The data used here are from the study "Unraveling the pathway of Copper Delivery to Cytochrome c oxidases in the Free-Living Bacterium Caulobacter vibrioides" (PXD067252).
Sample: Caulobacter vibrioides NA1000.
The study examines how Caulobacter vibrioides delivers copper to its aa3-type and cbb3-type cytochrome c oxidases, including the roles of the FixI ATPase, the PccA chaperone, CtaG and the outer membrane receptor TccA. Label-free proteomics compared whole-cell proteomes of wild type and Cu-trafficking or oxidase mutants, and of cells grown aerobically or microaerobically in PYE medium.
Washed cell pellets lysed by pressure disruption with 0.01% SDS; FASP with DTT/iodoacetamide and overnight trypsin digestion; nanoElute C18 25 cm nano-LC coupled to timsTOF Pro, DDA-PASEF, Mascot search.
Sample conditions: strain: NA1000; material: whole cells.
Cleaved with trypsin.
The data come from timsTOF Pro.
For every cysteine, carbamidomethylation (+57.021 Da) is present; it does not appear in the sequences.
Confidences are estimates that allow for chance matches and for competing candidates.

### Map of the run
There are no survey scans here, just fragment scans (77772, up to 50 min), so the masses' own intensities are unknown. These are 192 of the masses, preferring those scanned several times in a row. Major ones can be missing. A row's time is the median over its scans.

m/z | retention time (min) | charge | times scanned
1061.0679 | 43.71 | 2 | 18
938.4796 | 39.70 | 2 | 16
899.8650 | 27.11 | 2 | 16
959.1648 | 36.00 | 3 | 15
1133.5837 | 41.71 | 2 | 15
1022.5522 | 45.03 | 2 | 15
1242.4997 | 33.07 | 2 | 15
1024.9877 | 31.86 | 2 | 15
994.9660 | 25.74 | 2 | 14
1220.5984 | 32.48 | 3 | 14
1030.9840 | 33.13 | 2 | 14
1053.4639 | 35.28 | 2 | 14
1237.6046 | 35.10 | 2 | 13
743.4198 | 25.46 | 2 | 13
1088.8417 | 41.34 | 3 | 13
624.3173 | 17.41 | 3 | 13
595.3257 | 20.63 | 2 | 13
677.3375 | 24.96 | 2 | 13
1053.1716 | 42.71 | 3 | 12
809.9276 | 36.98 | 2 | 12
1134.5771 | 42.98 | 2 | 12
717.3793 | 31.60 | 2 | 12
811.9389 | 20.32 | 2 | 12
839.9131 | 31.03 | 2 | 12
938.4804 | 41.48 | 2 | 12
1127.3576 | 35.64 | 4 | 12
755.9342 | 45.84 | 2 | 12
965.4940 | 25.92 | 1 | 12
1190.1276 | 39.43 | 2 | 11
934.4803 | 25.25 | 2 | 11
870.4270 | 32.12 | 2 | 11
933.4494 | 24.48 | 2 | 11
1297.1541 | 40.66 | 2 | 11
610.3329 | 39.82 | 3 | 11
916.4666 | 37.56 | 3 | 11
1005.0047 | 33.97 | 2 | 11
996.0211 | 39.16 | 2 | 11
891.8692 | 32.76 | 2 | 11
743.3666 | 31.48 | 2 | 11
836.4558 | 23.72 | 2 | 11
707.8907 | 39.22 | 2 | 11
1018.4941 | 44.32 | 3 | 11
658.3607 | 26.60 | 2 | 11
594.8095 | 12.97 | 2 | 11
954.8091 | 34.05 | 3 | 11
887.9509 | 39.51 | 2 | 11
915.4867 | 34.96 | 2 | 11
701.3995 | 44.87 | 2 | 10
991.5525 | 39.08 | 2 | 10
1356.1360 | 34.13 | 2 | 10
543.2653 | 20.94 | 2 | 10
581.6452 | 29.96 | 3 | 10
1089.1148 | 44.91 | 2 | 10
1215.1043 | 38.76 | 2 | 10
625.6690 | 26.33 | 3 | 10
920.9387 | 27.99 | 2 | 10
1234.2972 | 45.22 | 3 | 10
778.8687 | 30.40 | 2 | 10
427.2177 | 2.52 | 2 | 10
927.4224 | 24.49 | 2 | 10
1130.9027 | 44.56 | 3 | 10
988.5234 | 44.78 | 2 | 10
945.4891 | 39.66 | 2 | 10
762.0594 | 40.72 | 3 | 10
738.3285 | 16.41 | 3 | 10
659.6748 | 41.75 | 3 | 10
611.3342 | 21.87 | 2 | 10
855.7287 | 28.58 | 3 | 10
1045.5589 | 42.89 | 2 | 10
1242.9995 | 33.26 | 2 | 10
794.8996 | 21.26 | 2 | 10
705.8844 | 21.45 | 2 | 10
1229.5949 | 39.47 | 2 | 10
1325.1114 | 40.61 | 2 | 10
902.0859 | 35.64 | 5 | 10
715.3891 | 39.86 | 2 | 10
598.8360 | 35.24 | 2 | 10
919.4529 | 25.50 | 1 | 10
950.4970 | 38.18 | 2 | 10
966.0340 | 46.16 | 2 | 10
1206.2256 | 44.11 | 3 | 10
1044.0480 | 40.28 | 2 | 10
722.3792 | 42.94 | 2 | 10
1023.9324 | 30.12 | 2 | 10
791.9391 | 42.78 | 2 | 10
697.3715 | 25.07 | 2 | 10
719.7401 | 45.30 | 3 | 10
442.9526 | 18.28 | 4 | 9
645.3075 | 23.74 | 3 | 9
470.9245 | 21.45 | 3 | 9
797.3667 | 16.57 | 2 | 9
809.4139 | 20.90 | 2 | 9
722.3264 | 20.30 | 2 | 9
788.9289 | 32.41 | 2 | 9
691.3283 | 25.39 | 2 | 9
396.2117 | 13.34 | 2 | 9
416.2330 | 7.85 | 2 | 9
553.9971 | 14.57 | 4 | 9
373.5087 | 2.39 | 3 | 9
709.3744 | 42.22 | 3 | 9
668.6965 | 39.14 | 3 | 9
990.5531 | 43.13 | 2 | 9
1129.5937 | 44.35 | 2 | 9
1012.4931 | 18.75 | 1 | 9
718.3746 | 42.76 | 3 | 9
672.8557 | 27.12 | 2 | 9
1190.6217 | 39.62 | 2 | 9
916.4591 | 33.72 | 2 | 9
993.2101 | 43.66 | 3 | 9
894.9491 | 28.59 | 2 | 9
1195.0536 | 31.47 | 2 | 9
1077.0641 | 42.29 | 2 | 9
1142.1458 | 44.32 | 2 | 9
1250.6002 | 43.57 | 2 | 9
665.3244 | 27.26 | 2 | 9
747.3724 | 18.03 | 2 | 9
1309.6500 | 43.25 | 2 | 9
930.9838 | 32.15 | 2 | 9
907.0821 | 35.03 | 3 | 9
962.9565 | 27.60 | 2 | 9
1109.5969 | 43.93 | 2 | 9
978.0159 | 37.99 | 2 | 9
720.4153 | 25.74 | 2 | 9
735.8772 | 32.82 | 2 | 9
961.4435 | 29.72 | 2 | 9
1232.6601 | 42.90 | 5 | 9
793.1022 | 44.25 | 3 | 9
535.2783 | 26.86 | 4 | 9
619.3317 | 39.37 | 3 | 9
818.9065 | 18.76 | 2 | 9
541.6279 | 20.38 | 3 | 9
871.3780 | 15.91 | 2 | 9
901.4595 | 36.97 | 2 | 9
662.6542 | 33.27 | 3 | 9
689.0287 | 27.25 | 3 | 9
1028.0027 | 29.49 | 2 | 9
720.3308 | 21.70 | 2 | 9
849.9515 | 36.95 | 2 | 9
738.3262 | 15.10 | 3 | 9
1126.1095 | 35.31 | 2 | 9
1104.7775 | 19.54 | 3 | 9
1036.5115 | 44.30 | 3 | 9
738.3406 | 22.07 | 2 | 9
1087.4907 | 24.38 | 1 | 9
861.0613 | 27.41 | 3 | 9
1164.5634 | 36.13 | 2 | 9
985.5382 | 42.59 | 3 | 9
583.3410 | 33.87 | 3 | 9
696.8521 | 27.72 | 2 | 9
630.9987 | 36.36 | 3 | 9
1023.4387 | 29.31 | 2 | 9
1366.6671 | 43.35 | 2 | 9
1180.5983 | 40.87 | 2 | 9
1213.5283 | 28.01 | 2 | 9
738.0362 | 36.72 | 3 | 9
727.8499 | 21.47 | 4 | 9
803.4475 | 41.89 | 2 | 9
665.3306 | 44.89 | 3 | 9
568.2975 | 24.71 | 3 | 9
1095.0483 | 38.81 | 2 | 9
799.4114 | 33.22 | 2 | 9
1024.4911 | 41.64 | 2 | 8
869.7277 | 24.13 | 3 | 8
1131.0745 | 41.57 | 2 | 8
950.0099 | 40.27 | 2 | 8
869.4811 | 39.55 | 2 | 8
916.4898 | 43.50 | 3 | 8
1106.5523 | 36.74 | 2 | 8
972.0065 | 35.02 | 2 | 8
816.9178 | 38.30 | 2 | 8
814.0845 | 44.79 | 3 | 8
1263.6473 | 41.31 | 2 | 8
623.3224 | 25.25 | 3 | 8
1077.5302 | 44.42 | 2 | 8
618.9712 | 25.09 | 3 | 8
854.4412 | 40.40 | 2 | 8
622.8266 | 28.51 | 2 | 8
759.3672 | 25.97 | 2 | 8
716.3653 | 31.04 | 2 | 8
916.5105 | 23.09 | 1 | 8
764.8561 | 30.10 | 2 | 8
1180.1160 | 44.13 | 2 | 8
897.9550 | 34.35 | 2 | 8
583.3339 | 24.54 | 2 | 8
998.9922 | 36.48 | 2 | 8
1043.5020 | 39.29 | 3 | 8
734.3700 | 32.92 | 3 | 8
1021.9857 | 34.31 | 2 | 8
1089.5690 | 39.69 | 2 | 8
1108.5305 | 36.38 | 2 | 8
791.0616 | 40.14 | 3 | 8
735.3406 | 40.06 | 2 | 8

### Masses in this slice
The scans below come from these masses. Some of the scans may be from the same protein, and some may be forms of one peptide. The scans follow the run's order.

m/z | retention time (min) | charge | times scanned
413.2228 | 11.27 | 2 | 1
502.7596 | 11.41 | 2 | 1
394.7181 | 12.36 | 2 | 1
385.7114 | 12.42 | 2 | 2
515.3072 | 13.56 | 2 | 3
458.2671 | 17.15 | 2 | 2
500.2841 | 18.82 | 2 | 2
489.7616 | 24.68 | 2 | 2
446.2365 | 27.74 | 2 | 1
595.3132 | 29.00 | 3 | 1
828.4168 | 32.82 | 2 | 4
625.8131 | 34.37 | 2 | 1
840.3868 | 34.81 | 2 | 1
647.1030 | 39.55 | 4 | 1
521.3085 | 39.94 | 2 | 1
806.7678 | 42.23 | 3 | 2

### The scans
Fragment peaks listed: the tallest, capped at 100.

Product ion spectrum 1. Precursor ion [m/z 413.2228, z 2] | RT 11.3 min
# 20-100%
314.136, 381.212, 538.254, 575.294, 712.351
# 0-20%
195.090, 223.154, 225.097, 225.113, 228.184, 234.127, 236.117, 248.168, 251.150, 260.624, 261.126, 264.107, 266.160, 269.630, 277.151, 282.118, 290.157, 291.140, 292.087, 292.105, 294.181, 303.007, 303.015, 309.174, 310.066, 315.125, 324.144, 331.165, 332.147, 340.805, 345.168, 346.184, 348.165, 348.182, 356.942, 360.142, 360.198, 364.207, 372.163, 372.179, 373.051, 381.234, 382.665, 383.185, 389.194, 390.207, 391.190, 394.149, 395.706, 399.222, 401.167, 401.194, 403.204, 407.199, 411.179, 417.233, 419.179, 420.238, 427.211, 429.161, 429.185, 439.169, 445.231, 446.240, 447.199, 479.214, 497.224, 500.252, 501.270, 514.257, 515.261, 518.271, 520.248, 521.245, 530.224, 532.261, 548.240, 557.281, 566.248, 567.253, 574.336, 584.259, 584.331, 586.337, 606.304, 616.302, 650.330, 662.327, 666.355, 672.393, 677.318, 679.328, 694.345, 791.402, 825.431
Hits:
  LHGHSFK	99%
Protein: 6-carboxy-5,6,7,8-tetrahydropterin synthase (CCNA_03260, A0A0H3CB73)
Fragment annotation: a2 (223.154), internal HS (225.097), b2 (251.150), internal GHS-H2O (264.107), y2-NH3 (277.151), internal GHS (282.118), b3-H2O (290.157), y2 (294.181), b6-H2O++ (331.165), internal HGH (332.147), y6-NH3++ (348.165), internal HSF (372.163), y3 (381.212), a4 (417.233), internal HGHS (419.179), internal GHSF (429.185), b4 (445.231), y4 (518.271), b5 (532.261), y5-H2O (557.281), y5 (575.294), b6 (679.328), y6-H2O (694.345), y6 (712.351), parent (825.431)

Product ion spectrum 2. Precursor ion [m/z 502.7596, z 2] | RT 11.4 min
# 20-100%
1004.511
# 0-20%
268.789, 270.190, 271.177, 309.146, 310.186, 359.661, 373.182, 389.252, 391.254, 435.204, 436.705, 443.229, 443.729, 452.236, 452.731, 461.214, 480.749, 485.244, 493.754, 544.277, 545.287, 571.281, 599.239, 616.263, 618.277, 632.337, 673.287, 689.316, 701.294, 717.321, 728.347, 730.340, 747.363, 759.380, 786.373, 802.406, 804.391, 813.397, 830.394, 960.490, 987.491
Hits:
  TRDQDTLR	99%
Protein: Uncharacterized protein (CCNA_03497, A0A0H3CF35)
Fragment annotation: y2-H2O (270.190), y2-NH3 (271.177), b3 (373.182), y3 (389.252), y7-H2O++ (443.229), y7-NH3++ (443.729), y7++ (452.236), parent-H2O++ (493.754), b5-NH3 (599.239), b5 (616.263), y5 (632.337), a6 (689.316), b6 (717.321), y6-NH3 (730.340), y6 (747.363), a7 (802.406), b7 (830.394), parent (1004.511)

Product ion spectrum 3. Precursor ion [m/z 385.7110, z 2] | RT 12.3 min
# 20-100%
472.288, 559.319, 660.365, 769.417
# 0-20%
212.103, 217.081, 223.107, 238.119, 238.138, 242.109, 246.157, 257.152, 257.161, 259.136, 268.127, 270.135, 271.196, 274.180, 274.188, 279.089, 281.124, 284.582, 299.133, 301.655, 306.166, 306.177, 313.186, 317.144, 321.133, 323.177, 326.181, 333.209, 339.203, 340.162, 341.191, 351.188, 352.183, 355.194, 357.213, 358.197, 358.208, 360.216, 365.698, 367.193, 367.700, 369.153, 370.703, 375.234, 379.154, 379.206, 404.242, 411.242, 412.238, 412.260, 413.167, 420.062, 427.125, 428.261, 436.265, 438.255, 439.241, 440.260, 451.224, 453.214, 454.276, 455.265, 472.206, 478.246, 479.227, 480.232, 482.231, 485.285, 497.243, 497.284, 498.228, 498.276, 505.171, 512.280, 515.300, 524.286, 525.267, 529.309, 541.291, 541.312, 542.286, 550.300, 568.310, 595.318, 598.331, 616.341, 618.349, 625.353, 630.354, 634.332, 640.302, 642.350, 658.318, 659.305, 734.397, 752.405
Hits:
  QT[Dehydrated]SPTVR	65%
  QTS[Dehydrated]PTVR	5%
The doubt is over which residue is modified.
Protein: pyridoxal kinase (CCNA_00256, A0A0H3C5I0), if the peptide is right
Fragment annotation, taking the likeliest candidate: b2 (212.103), y2-NH3 (257.161), internal T[Dehydrated]SP (268.127), y2 (274.188), b3-H2O (281.124), b3 (299.133), y3-NH3 (358.208), y3 (375.234), y4-H2O (454.276), y4-NH3 (455.265), y4 (472.288), b5-H2O (479.227), b5 (497.243), y5-H2O (541.312), y5-NH3 (542.286), y5 (559.319), y6 (642.350)

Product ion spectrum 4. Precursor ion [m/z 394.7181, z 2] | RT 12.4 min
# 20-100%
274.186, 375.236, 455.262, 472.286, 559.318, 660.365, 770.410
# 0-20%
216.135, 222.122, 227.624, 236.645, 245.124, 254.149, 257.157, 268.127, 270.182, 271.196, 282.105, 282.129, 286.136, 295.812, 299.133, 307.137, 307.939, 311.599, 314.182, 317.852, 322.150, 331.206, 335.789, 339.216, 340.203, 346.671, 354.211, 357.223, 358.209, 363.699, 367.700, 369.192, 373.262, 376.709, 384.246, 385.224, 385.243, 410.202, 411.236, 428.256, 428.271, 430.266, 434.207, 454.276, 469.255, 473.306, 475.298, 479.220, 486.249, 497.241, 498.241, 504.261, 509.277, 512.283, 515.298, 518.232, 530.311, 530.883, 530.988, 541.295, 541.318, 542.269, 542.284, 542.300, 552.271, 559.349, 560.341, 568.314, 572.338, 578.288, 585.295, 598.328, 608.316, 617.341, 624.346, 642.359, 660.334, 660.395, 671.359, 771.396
Hits:
  QTSPTVR	99%
Protein: pyridoxal kinase (CCNA_00256, A0A0H3C5I0)
Fragment annotation: y4++ (236.645), y2-NH3 (257.157), y2 (274.186), b3-H2O (299.133), y3-H2O (357.223), y3-NH3 (358.209), y3 (375.236), y4-H2O (454.276), y4-NH3 (455.262), y4 (472.286), y5 (559.318), y6-H2O (642.359), y6 (660.365)

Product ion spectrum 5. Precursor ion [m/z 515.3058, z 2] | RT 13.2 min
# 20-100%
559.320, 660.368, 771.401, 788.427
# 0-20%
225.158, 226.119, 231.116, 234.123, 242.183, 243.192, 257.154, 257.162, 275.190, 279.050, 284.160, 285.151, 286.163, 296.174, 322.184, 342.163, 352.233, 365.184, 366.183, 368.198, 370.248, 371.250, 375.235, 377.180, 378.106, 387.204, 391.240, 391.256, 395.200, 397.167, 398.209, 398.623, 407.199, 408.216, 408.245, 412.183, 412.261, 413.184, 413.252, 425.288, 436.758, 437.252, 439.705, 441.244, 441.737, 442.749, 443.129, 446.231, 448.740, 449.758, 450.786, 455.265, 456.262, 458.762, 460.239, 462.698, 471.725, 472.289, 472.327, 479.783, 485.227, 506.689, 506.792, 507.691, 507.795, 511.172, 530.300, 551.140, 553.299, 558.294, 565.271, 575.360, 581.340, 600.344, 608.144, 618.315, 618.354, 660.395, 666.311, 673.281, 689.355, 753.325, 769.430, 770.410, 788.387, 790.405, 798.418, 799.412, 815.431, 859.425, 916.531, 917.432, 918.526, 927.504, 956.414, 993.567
Against scan 4, this peptide measures about 241.18 Da heavier. Recurring here: that scan's y3, y4, y5 and y6.
Hits:
  IKQTSPTVR	99%
Protein: pyridoxal kinase (CCNA_00256, A0A0H3C5I0)
Fragment annotation: b2-NH3 (225.158), y2-NH3 (257.162), b3-H2O (352.233), b3 (370.248), y3 (375.235), y8-H2O++ (449.758), y4-NH3 (455.265), y8++ (458.762), y4 (472.289), parent-NH3++ (506.792), y5 (559.320), y6 (660.368), y7-H2O (770.410), y7-NH3 (771.401), y7 (788.427)

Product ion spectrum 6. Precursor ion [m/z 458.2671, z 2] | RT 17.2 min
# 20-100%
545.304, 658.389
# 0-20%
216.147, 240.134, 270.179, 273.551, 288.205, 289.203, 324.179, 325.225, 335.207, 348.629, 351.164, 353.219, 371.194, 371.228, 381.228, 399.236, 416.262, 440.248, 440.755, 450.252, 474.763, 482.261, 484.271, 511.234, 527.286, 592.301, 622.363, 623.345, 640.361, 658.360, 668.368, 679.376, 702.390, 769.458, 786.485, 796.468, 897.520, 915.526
Hits:
  EKLEQLR	99%
Protein: 3-deoxy-manno-octulosonate cytidylyltransferase (CCNA_03029, A0A0H3CB80)
Fragment annotation: b2-H2O (240.134), y2 (288.205), b3-H2O (353.219), internal LEQ (371.194), b3 (371.228), y3-NH3 (399.236), y3 (416.262), b4-H2O (482.261), y4 (545.304), y5 (658.389), y6-NH3 (769.458), y6 (786.485), parent (915.526)

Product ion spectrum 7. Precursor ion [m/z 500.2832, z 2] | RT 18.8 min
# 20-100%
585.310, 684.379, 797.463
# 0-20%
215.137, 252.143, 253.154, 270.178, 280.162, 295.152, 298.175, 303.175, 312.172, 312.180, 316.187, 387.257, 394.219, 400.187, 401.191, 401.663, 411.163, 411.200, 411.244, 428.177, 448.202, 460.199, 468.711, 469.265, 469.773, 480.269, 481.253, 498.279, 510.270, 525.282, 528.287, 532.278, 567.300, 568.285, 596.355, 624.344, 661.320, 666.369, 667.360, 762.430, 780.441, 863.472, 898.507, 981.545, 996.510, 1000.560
Hits:
  TTLVSSVHR	99%
Protein: pyridoxal kinase (CCNA_00256, A0A0H3C5I0)
Fragment annotation: internal TL (215.137), y2-NH3 (295.152), b3-H2O (298.175), y2 (312.180), b3 (316.187), y3-NH3 (394.219), internal SSVH (411.200), y3 (411.244), y4-H2O (480.269), y4-NH3 (481.253), y4 (498.279), y5-H2O (567.300), y5-NH3 (568.285), y5 (585.310), y6-H2O (666.369), y6 (684.379), y7-NH3 (780.441), y7 (797.463), y8 (898.507)

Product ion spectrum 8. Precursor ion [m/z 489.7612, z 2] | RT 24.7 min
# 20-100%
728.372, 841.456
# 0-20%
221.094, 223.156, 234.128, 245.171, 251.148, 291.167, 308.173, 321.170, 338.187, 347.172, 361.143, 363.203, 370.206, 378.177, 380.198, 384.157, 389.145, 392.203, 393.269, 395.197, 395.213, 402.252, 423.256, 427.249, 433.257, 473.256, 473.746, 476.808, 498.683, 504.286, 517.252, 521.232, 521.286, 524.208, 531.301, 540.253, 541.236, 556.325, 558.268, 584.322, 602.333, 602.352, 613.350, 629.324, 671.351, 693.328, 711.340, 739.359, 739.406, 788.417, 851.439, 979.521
Hits:
  HIGIYGYR	99%
Protein: 3-deoxy-manno-octulosonate cytidylyltransferase (CCNA_03029, A0A0H3CB80)
Fragment annotation: internal YG (221.094), a2 (223.156), b2 (251.148), b3 (308.173), b6++ (321.170), y2 (338.187), y3-NH3 (378.177), internal YGY (384.157), y3 (395.197), y4-H2O (540.253), y4-NH3 (541.236), a5 (556.325), y4 (558.268), b5 (584.322), y5 (671.351), y6-NH3 (711.340), y6 (728.372), y7 (841.456)

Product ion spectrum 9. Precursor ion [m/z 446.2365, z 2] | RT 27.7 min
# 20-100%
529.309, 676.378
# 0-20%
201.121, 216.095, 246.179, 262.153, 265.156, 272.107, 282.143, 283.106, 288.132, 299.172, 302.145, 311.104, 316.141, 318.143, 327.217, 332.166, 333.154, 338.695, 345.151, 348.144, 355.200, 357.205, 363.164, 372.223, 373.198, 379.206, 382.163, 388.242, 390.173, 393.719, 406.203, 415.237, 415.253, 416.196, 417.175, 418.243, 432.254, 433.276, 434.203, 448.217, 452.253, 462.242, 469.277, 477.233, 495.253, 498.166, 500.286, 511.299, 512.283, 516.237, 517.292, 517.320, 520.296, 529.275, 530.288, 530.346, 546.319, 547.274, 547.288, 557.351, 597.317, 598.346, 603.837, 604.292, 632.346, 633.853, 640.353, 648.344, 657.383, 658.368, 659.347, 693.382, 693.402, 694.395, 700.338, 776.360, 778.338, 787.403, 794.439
Hits:
  SQFPGLSR	95%
Protein: 6-carboxy-5,6,7,8-tetrahydropterin synthase (CCNA_03260, A0A0H3CB73)
Fragment annotation: internal LS (201.121), b2 (216.095), y2 (262.153), y5++ (265.156), y6++ (338.695), b3-H2O (345.151), internal PGLS (355.200), b3 (363.164), y7-H2O++ (393.719), y4-NH3 (415.237), y4 (432.254), y5-H2O (511.299), y5-NH3 (512.283), y5 (529.309), y6-H2O (658.368), y6-NH3 (659.347), y6 (676.378), b7-NH3 (700.338), y7-NH3 (787.403)

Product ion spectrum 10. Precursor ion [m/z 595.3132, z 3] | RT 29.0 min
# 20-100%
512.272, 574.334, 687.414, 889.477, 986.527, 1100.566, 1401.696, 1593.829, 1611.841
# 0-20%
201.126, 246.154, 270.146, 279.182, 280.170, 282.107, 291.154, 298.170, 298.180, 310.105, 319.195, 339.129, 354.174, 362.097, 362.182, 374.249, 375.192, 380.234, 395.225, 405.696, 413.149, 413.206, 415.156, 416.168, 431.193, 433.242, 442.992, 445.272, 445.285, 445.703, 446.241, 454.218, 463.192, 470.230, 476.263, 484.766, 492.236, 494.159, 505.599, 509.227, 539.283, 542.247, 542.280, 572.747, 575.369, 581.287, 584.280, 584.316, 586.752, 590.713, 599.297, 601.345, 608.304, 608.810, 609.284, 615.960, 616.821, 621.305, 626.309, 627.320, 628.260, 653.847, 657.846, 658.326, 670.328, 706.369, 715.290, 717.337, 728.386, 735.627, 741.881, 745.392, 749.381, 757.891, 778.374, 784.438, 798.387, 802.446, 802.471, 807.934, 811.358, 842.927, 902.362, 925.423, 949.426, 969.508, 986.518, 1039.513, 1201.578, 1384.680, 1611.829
Hits:
  TAPISVDNPSDLEAARK	99%
Protein: 3-deoxy-manno-octulosonate cytidylyltransferase (CCNA_03029, A0A0H3CB80)
Fragment annotation: b3 (270.146), y3 (374.249), internal PSDL (413.206), y4 (445.285), y9-H2O++ (484.766), y14+++ (505.599), internal PISVD (512.272), internal PSDLE (542.247), y10-NH3++ (542.280), y5 (574.334), y11-H2O++ (599.297), y11++ (608.304), y12++ (657.846), y6 (687.414), y14-NH3++ (749.381), y14++ (757.891), y7-H2O (784.438), b8 (798.387), y7 (802.446), y8 (889.477), y9-NH3 (969.508), y9 (986.527), y10 (1100.566), y13-NH3 (1384.680), y13 (1401.696), y15-H2O (1593.829), y15 (1611.829)

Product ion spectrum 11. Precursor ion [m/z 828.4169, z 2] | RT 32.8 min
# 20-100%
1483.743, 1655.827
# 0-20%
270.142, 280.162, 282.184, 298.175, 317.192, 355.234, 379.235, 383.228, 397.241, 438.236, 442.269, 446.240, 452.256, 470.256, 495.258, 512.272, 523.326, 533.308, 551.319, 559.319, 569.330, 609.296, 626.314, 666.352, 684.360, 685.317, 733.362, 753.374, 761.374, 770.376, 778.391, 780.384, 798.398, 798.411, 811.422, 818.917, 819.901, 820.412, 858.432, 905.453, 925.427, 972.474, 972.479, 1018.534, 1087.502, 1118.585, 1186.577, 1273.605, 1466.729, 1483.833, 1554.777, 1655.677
Against scan 10, this peptide measures about 128.10 Da lighter. Shared peaks include scan 10's b3 and b8. Shifted by that mass: scan 10's y4 to 317.192 (y3 here), y5 to 446.240 (y4 here), y6 to 559.319 (y5 here), y8 to 761.374 (y7 here), y9 to 858.432 (y8 here).
Hits:
  TAPISVDNPSDLEAAR	99%
Protein: 3-deoxy-manno-octulosonate cytidylyltransferase (CCNA_03029, A0A0H3CB80)
Fragment annotation: b3 (270.142), internal PIS (298.175), y3 (317.192), a4 (355.234), b4 (383.228), internal PISV (397.241), a5 (442.269), y4 (446.240), b5-H2O (452.256), b5 (470.256), internal PISVD (512.272), b6-H2O (551.319), y5 (559.319), b6 (569.330), internal PISVDN (626.314), b7-H2O (666.352), b7 (684.360), y14-H2O++ (733.362), y7 (761.374), b8-H2O (780.384), b8 (798.398), parent-NH3++ (819.901), y8 (858.432), y9 (972.474), y10 (1087.502), y11 (1186.577), y12 (1273.605), y14-NH3 (1466.729), y14 (1483.743), y15 (1554.777), parent (1655.827)

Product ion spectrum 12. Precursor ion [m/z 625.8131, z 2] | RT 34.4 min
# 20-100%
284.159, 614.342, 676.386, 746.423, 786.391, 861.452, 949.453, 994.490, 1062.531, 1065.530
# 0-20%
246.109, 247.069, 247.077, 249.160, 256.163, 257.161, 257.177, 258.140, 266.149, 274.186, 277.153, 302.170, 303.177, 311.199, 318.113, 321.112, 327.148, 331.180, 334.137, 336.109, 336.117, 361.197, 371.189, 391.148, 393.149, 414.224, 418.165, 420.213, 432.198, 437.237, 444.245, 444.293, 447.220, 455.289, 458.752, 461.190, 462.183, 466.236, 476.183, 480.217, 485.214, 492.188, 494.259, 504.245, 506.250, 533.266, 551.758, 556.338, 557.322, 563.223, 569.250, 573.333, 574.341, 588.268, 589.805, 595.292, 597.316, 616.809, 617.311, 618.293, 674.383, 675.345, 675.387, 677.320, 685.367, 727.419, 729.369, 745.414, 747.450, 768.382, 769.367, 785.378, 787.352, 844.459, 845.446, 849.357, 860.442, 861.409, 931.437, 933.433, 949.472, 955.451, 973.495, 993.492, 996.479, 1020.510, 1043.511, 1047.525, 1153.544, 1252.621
Hits:
  STLYGDGPVWR	99%
Protein: 3-deoxy-manno-octulosonate cytidylyltransferase (CCNA_03029, A0A0H3CB80)
Fragment annotation: internal LY-CO (249.160), internal LY (277.153), b3-H2O (284.159), b3 (302.170), internal YGD (336.117), y2 (361.197), b4-H2O (447.220), b5-H2O (504.245), y4 (557.322), y5-NH3 (597.316), y5 (614.342), parent-H2O++ (616.809), parent-H2O++ M+1 (617.311), y6 (729.369), y7-H2O (768.382), y7-NH3 (769.367), y7 (786.391), y8-H2O (931.437), y8 (949.453), y9 (1062.531)

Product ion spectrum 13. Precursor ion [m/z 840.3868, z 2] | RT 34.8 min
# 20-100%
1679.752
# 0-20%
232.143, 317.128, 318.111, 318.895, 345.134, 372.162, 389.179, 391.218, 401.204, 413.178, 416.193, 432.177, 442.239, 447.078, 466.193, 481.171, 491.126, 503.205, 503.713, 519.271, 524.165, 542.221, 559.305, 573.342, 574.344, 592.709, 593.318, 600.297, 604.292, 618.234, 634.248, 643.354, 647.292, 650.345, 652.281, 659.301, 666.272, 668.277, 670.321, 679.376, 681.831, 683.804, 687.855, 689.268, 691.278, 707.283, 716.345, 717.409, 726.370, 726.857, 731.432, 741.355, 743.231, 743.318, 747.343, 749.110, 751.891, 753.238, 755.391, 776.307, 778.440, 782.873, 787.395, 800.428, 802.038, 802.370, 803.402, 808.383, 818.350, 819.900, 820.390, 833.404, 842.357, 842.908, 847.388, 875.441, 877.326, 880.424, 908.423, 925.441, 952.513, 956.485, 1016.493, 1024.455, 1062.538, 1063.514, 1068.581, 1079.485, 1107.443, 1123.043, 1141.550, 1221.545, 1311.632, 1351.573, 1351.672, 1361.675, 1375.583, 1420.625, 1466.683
Hits:
  DAMYHAMTGELIDGR	90%
Protein: Trans-feruloyl-CoA hydratase (CCNA_02484, A0A0H3C972)
Fragment annotation: y2 (232.143), b3 (318.111), y4-H2O (442.239), b4 (481.171), y5 (573.342), y11++ (600.297), b5 (618.234), y12++ (681.831), b6 (689.268), y13++ (747.343), y14++ (782.873), y10 (1062.538), b10 (1107.443), parent (1679.752)

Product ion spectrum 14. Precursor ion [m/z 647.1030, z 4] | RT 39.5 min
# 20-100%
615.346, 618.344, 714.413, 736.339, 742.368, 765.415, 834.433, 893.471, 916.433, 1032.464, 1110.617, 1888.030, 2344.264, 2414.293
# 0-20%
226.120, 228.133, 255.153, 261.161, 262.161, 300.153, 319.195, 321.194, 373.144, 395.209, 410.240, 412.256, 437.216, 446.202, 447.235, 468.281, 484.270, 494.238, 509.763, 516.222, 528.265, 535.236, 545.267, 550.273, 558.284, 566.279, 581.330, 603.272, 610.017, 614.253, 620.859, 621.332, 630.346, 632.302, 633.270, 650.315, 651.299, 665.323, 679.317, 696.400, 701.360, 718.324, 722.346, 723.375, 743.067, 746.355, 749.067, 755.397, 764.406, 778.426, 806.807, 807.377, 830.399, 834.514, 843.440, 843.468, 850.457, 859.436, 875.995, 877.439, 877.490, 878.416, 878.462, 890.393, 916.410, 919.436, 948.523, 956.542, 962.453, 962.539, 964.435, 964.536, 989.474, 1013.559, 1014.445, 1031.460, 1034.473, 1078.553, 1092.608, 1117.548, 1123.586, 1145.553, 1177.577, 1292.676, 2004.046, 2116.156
Hits:
  AVAVELDHGLLNDKPGLEVPTLER	90%
Protein: 6-carboxy-5,6,7,8-tetrahydropterin synthase (CCNA_03260, A0A0H3CB73)
Fragment annotation: internal AVE (300.153), y5 (615.346), y6-H2O (696.400), y6 (714.413), y20+++ (749.067), y7 (843.468), y16++ (875.995), y8 (956.542), y9 (1013.559), y10-H2O (1092.608), y10 (1110.617), y17 (1888.030), y19 (2116.156), y21 (2344.264)
Apparently also in the isolation window: LNIASCSLGGAQFALDTAK (3+), giving b2 (228.133), b4 (412.256), y6 (618.344), b7 (746.355), y7 (765.415), b8 (859.436), y8 (893.471), y11 (1078.553)

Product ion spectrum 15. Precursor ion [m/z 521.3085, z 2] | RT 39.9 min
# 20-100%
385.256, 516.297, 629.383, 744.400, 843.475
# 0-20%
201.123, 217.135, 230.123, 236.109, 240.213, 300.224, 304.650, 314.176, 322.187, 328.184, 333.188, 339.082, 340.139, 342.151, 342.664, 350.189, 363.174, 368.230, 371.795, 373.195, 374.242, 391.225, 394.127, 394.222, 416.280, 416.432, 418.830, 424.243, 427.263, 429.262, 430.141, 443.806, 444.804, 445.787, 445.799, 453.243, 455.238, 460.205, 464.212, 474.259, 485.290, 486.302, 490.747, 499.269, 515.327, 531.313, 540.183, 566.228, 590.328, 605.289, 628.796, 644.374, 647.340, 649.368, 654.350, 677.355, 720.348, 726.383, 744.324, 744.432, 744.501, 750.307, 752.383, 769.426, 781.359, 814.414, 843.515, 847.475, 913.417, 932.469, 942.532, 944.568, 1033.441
Hits:
  VVVDLMPLR	99%
Protein: Trans-feruloyl-CoA hydratase (CCNA_02484, A0A0H3C972)
Fragment annotation: internal VDL (328.184), y3-NH3 (368.230), y3 (385.256), y4-NH3 (499.269), y4 (516.297), y5 (629.383), y6-H2O (726.383), y6 (744.400), y7 (843.475), y8 (942.532)

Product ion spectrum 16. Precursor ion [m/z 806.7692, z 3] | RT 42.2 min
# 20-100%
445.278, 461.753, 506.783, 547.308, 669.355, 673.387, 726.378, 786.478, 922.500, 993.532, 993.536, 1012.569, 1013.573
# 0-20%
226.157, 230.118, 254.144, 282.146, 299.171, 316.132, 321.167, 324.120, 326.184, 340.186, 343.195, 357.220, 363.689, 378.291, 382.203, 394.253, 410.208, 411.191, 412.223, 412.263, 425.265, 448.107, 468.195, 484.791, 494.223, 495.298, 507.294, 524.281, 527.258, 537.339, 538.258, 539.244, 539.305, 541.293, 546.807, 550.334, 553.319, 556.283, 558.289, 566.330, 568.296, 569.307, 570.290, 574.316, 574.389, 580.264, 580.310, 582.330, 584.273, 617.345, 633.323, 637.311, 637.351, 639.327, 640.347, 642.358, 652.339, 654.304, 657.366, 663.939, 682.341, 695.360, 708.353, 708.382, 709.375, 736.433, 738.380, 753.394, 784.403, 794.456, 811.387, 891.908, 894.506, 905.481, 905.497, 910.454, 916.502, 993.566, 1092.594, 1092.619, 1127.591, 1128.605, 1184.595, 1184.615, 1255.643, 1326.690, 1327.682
Hits:
  QGLEAGIGPVAVAAGDPEIVEAVQK	99%
Protein: 3-deoxy-manno-octulosonate cytidylyltransferase (CCNA_03029, A0A0H3CB80)
Fragment annotation: b3-NH3 (282.146), b3 (299.171), internal PEI (340.186), b4-H2O (410.208), b4-NH3 (411.191), y4 (445.278), y9++ (506.783), b6-H2O (538.258), b6-NH3 (539.244), internal PEIVE (568.296), y5 (574.316), b7-NH3 (652.339), b7 (669.355), y6 (673.387), b8 (726.378), y7 (786.478), a10 (894.506), b10-NH3 (905.481), b10 (922.500), b11 (993.536), y9 (1012.569), y9 M+1 (1013.573), b12 (1092.594), y10 (1127.591), y11 (1184.615), y12 (1255.643), y13 (1326.690), y13 M+1 (1327.682)

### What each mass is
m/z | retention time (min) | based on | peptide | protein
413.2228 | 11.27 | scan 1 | LHGHSFK | 6-carboxy-5,6,7,8-tetrahydropterin synthase (A0A0H3CB73)
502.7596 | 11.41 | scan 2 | TRDQDTLR | Uncharacterized protein (A0A0H3CF35)
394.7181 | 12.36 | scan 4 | QTSPTVR | pyridoxal kinase (A0A0H3C5I0)
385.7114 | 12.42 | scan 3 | QT[Dehydrated]SPTVR (uncertain) | pyridoxal kinase (A0A0H3C5I0), if the peptide is right
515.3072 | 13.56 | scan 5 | IKQTSPTVR | pyridoxal kinase (A0A0H3C5I0)
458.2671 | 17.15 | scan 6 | EKLEQLR | 3-deoxy-manno-octulosonate cytidylyltransferase (A0A0H3CB80)
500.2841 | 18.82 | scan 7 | TTLVSSVHR | pyridoxal kinase (A0A0H3C5I0)
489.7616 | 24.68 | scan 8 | HIGIYGYR | 3-deoxy-manno-octulosonate cytidylyltransferase (A0A0H3CB80)
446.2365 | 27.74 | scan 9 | SQFPGLSR | 6-carboxy-5,6,7,8-tetrahydropterin synthase (A0A0H3CB73)
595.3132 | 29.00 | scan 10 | TAPISVDNPSDLEAARK | 3-deoxy-manno-octulosonate cytidylyltransferase (A0A0H3CB80)
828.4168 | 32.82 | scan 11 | TAPISVDNPSDLEAAR | 3-deoxy-manno-octulosonate cytidylyltransferase (A0A0H3CB80)
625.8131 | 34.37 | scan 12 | STLYGDGPVWR | 3-deoxy-manno-octulosonate cytidylyltransferase (A0A0H3CB80)
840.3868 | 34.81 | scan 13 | DAMYHAMTGELIDGR | Trans-feruloyl-CoA hydratase (A0A0H3C972)
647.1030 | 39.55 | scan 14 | AVAVELDHGLLNDKPGLEVPTLER | 6-carboxy-5,6,7,8-tetrahydropterin synthase (A0A0H3CB73)
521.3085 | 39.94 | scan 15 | VVVDLMPLR | Trans-feruloyl-CoA hydratase (A0A0H3C972)
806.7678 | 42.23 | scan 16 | QGLEAGIGPVAVAAGDPEIVEAVQK | 3-deoxy-manno-octulosonate cytidylyltransferase (A0A0H3CB80)

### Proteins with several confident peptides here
- Scans 1, 9 and 14: 3 peptides of 6-carboxy-5,6,7,8-tetrahydropterin synthase (CCNA_03260, A0A0H3CB73). These scans cover residues 31-37, 64-87 and 98-105 of its 121 residues.
- Scans 4, 5 and 7: 3 peptides of pyridoxal kinase (CCNA_00256, A0A0H3C5I0). These scans cover residues 180-188 and 270-278 of its 283 residues. Scan 3 may belong here too.
- Scans 6, 8, 10, 11, 12 and 16: 6 peptides of 3-deoxy-manno-octulosonate cytidylyltransferase (CCNA_03029, A0A0H3CB80). These scans cover residues 36-60, 165-183, 202-208 and 223-239 of its 245 residues.
- Scans 13 and 15: 2 peptides of Trans-feruloyl-CoA hydratase (CCNA_02484, A0A0H3C972). These scans cover residues 153-176 of its 275 residues.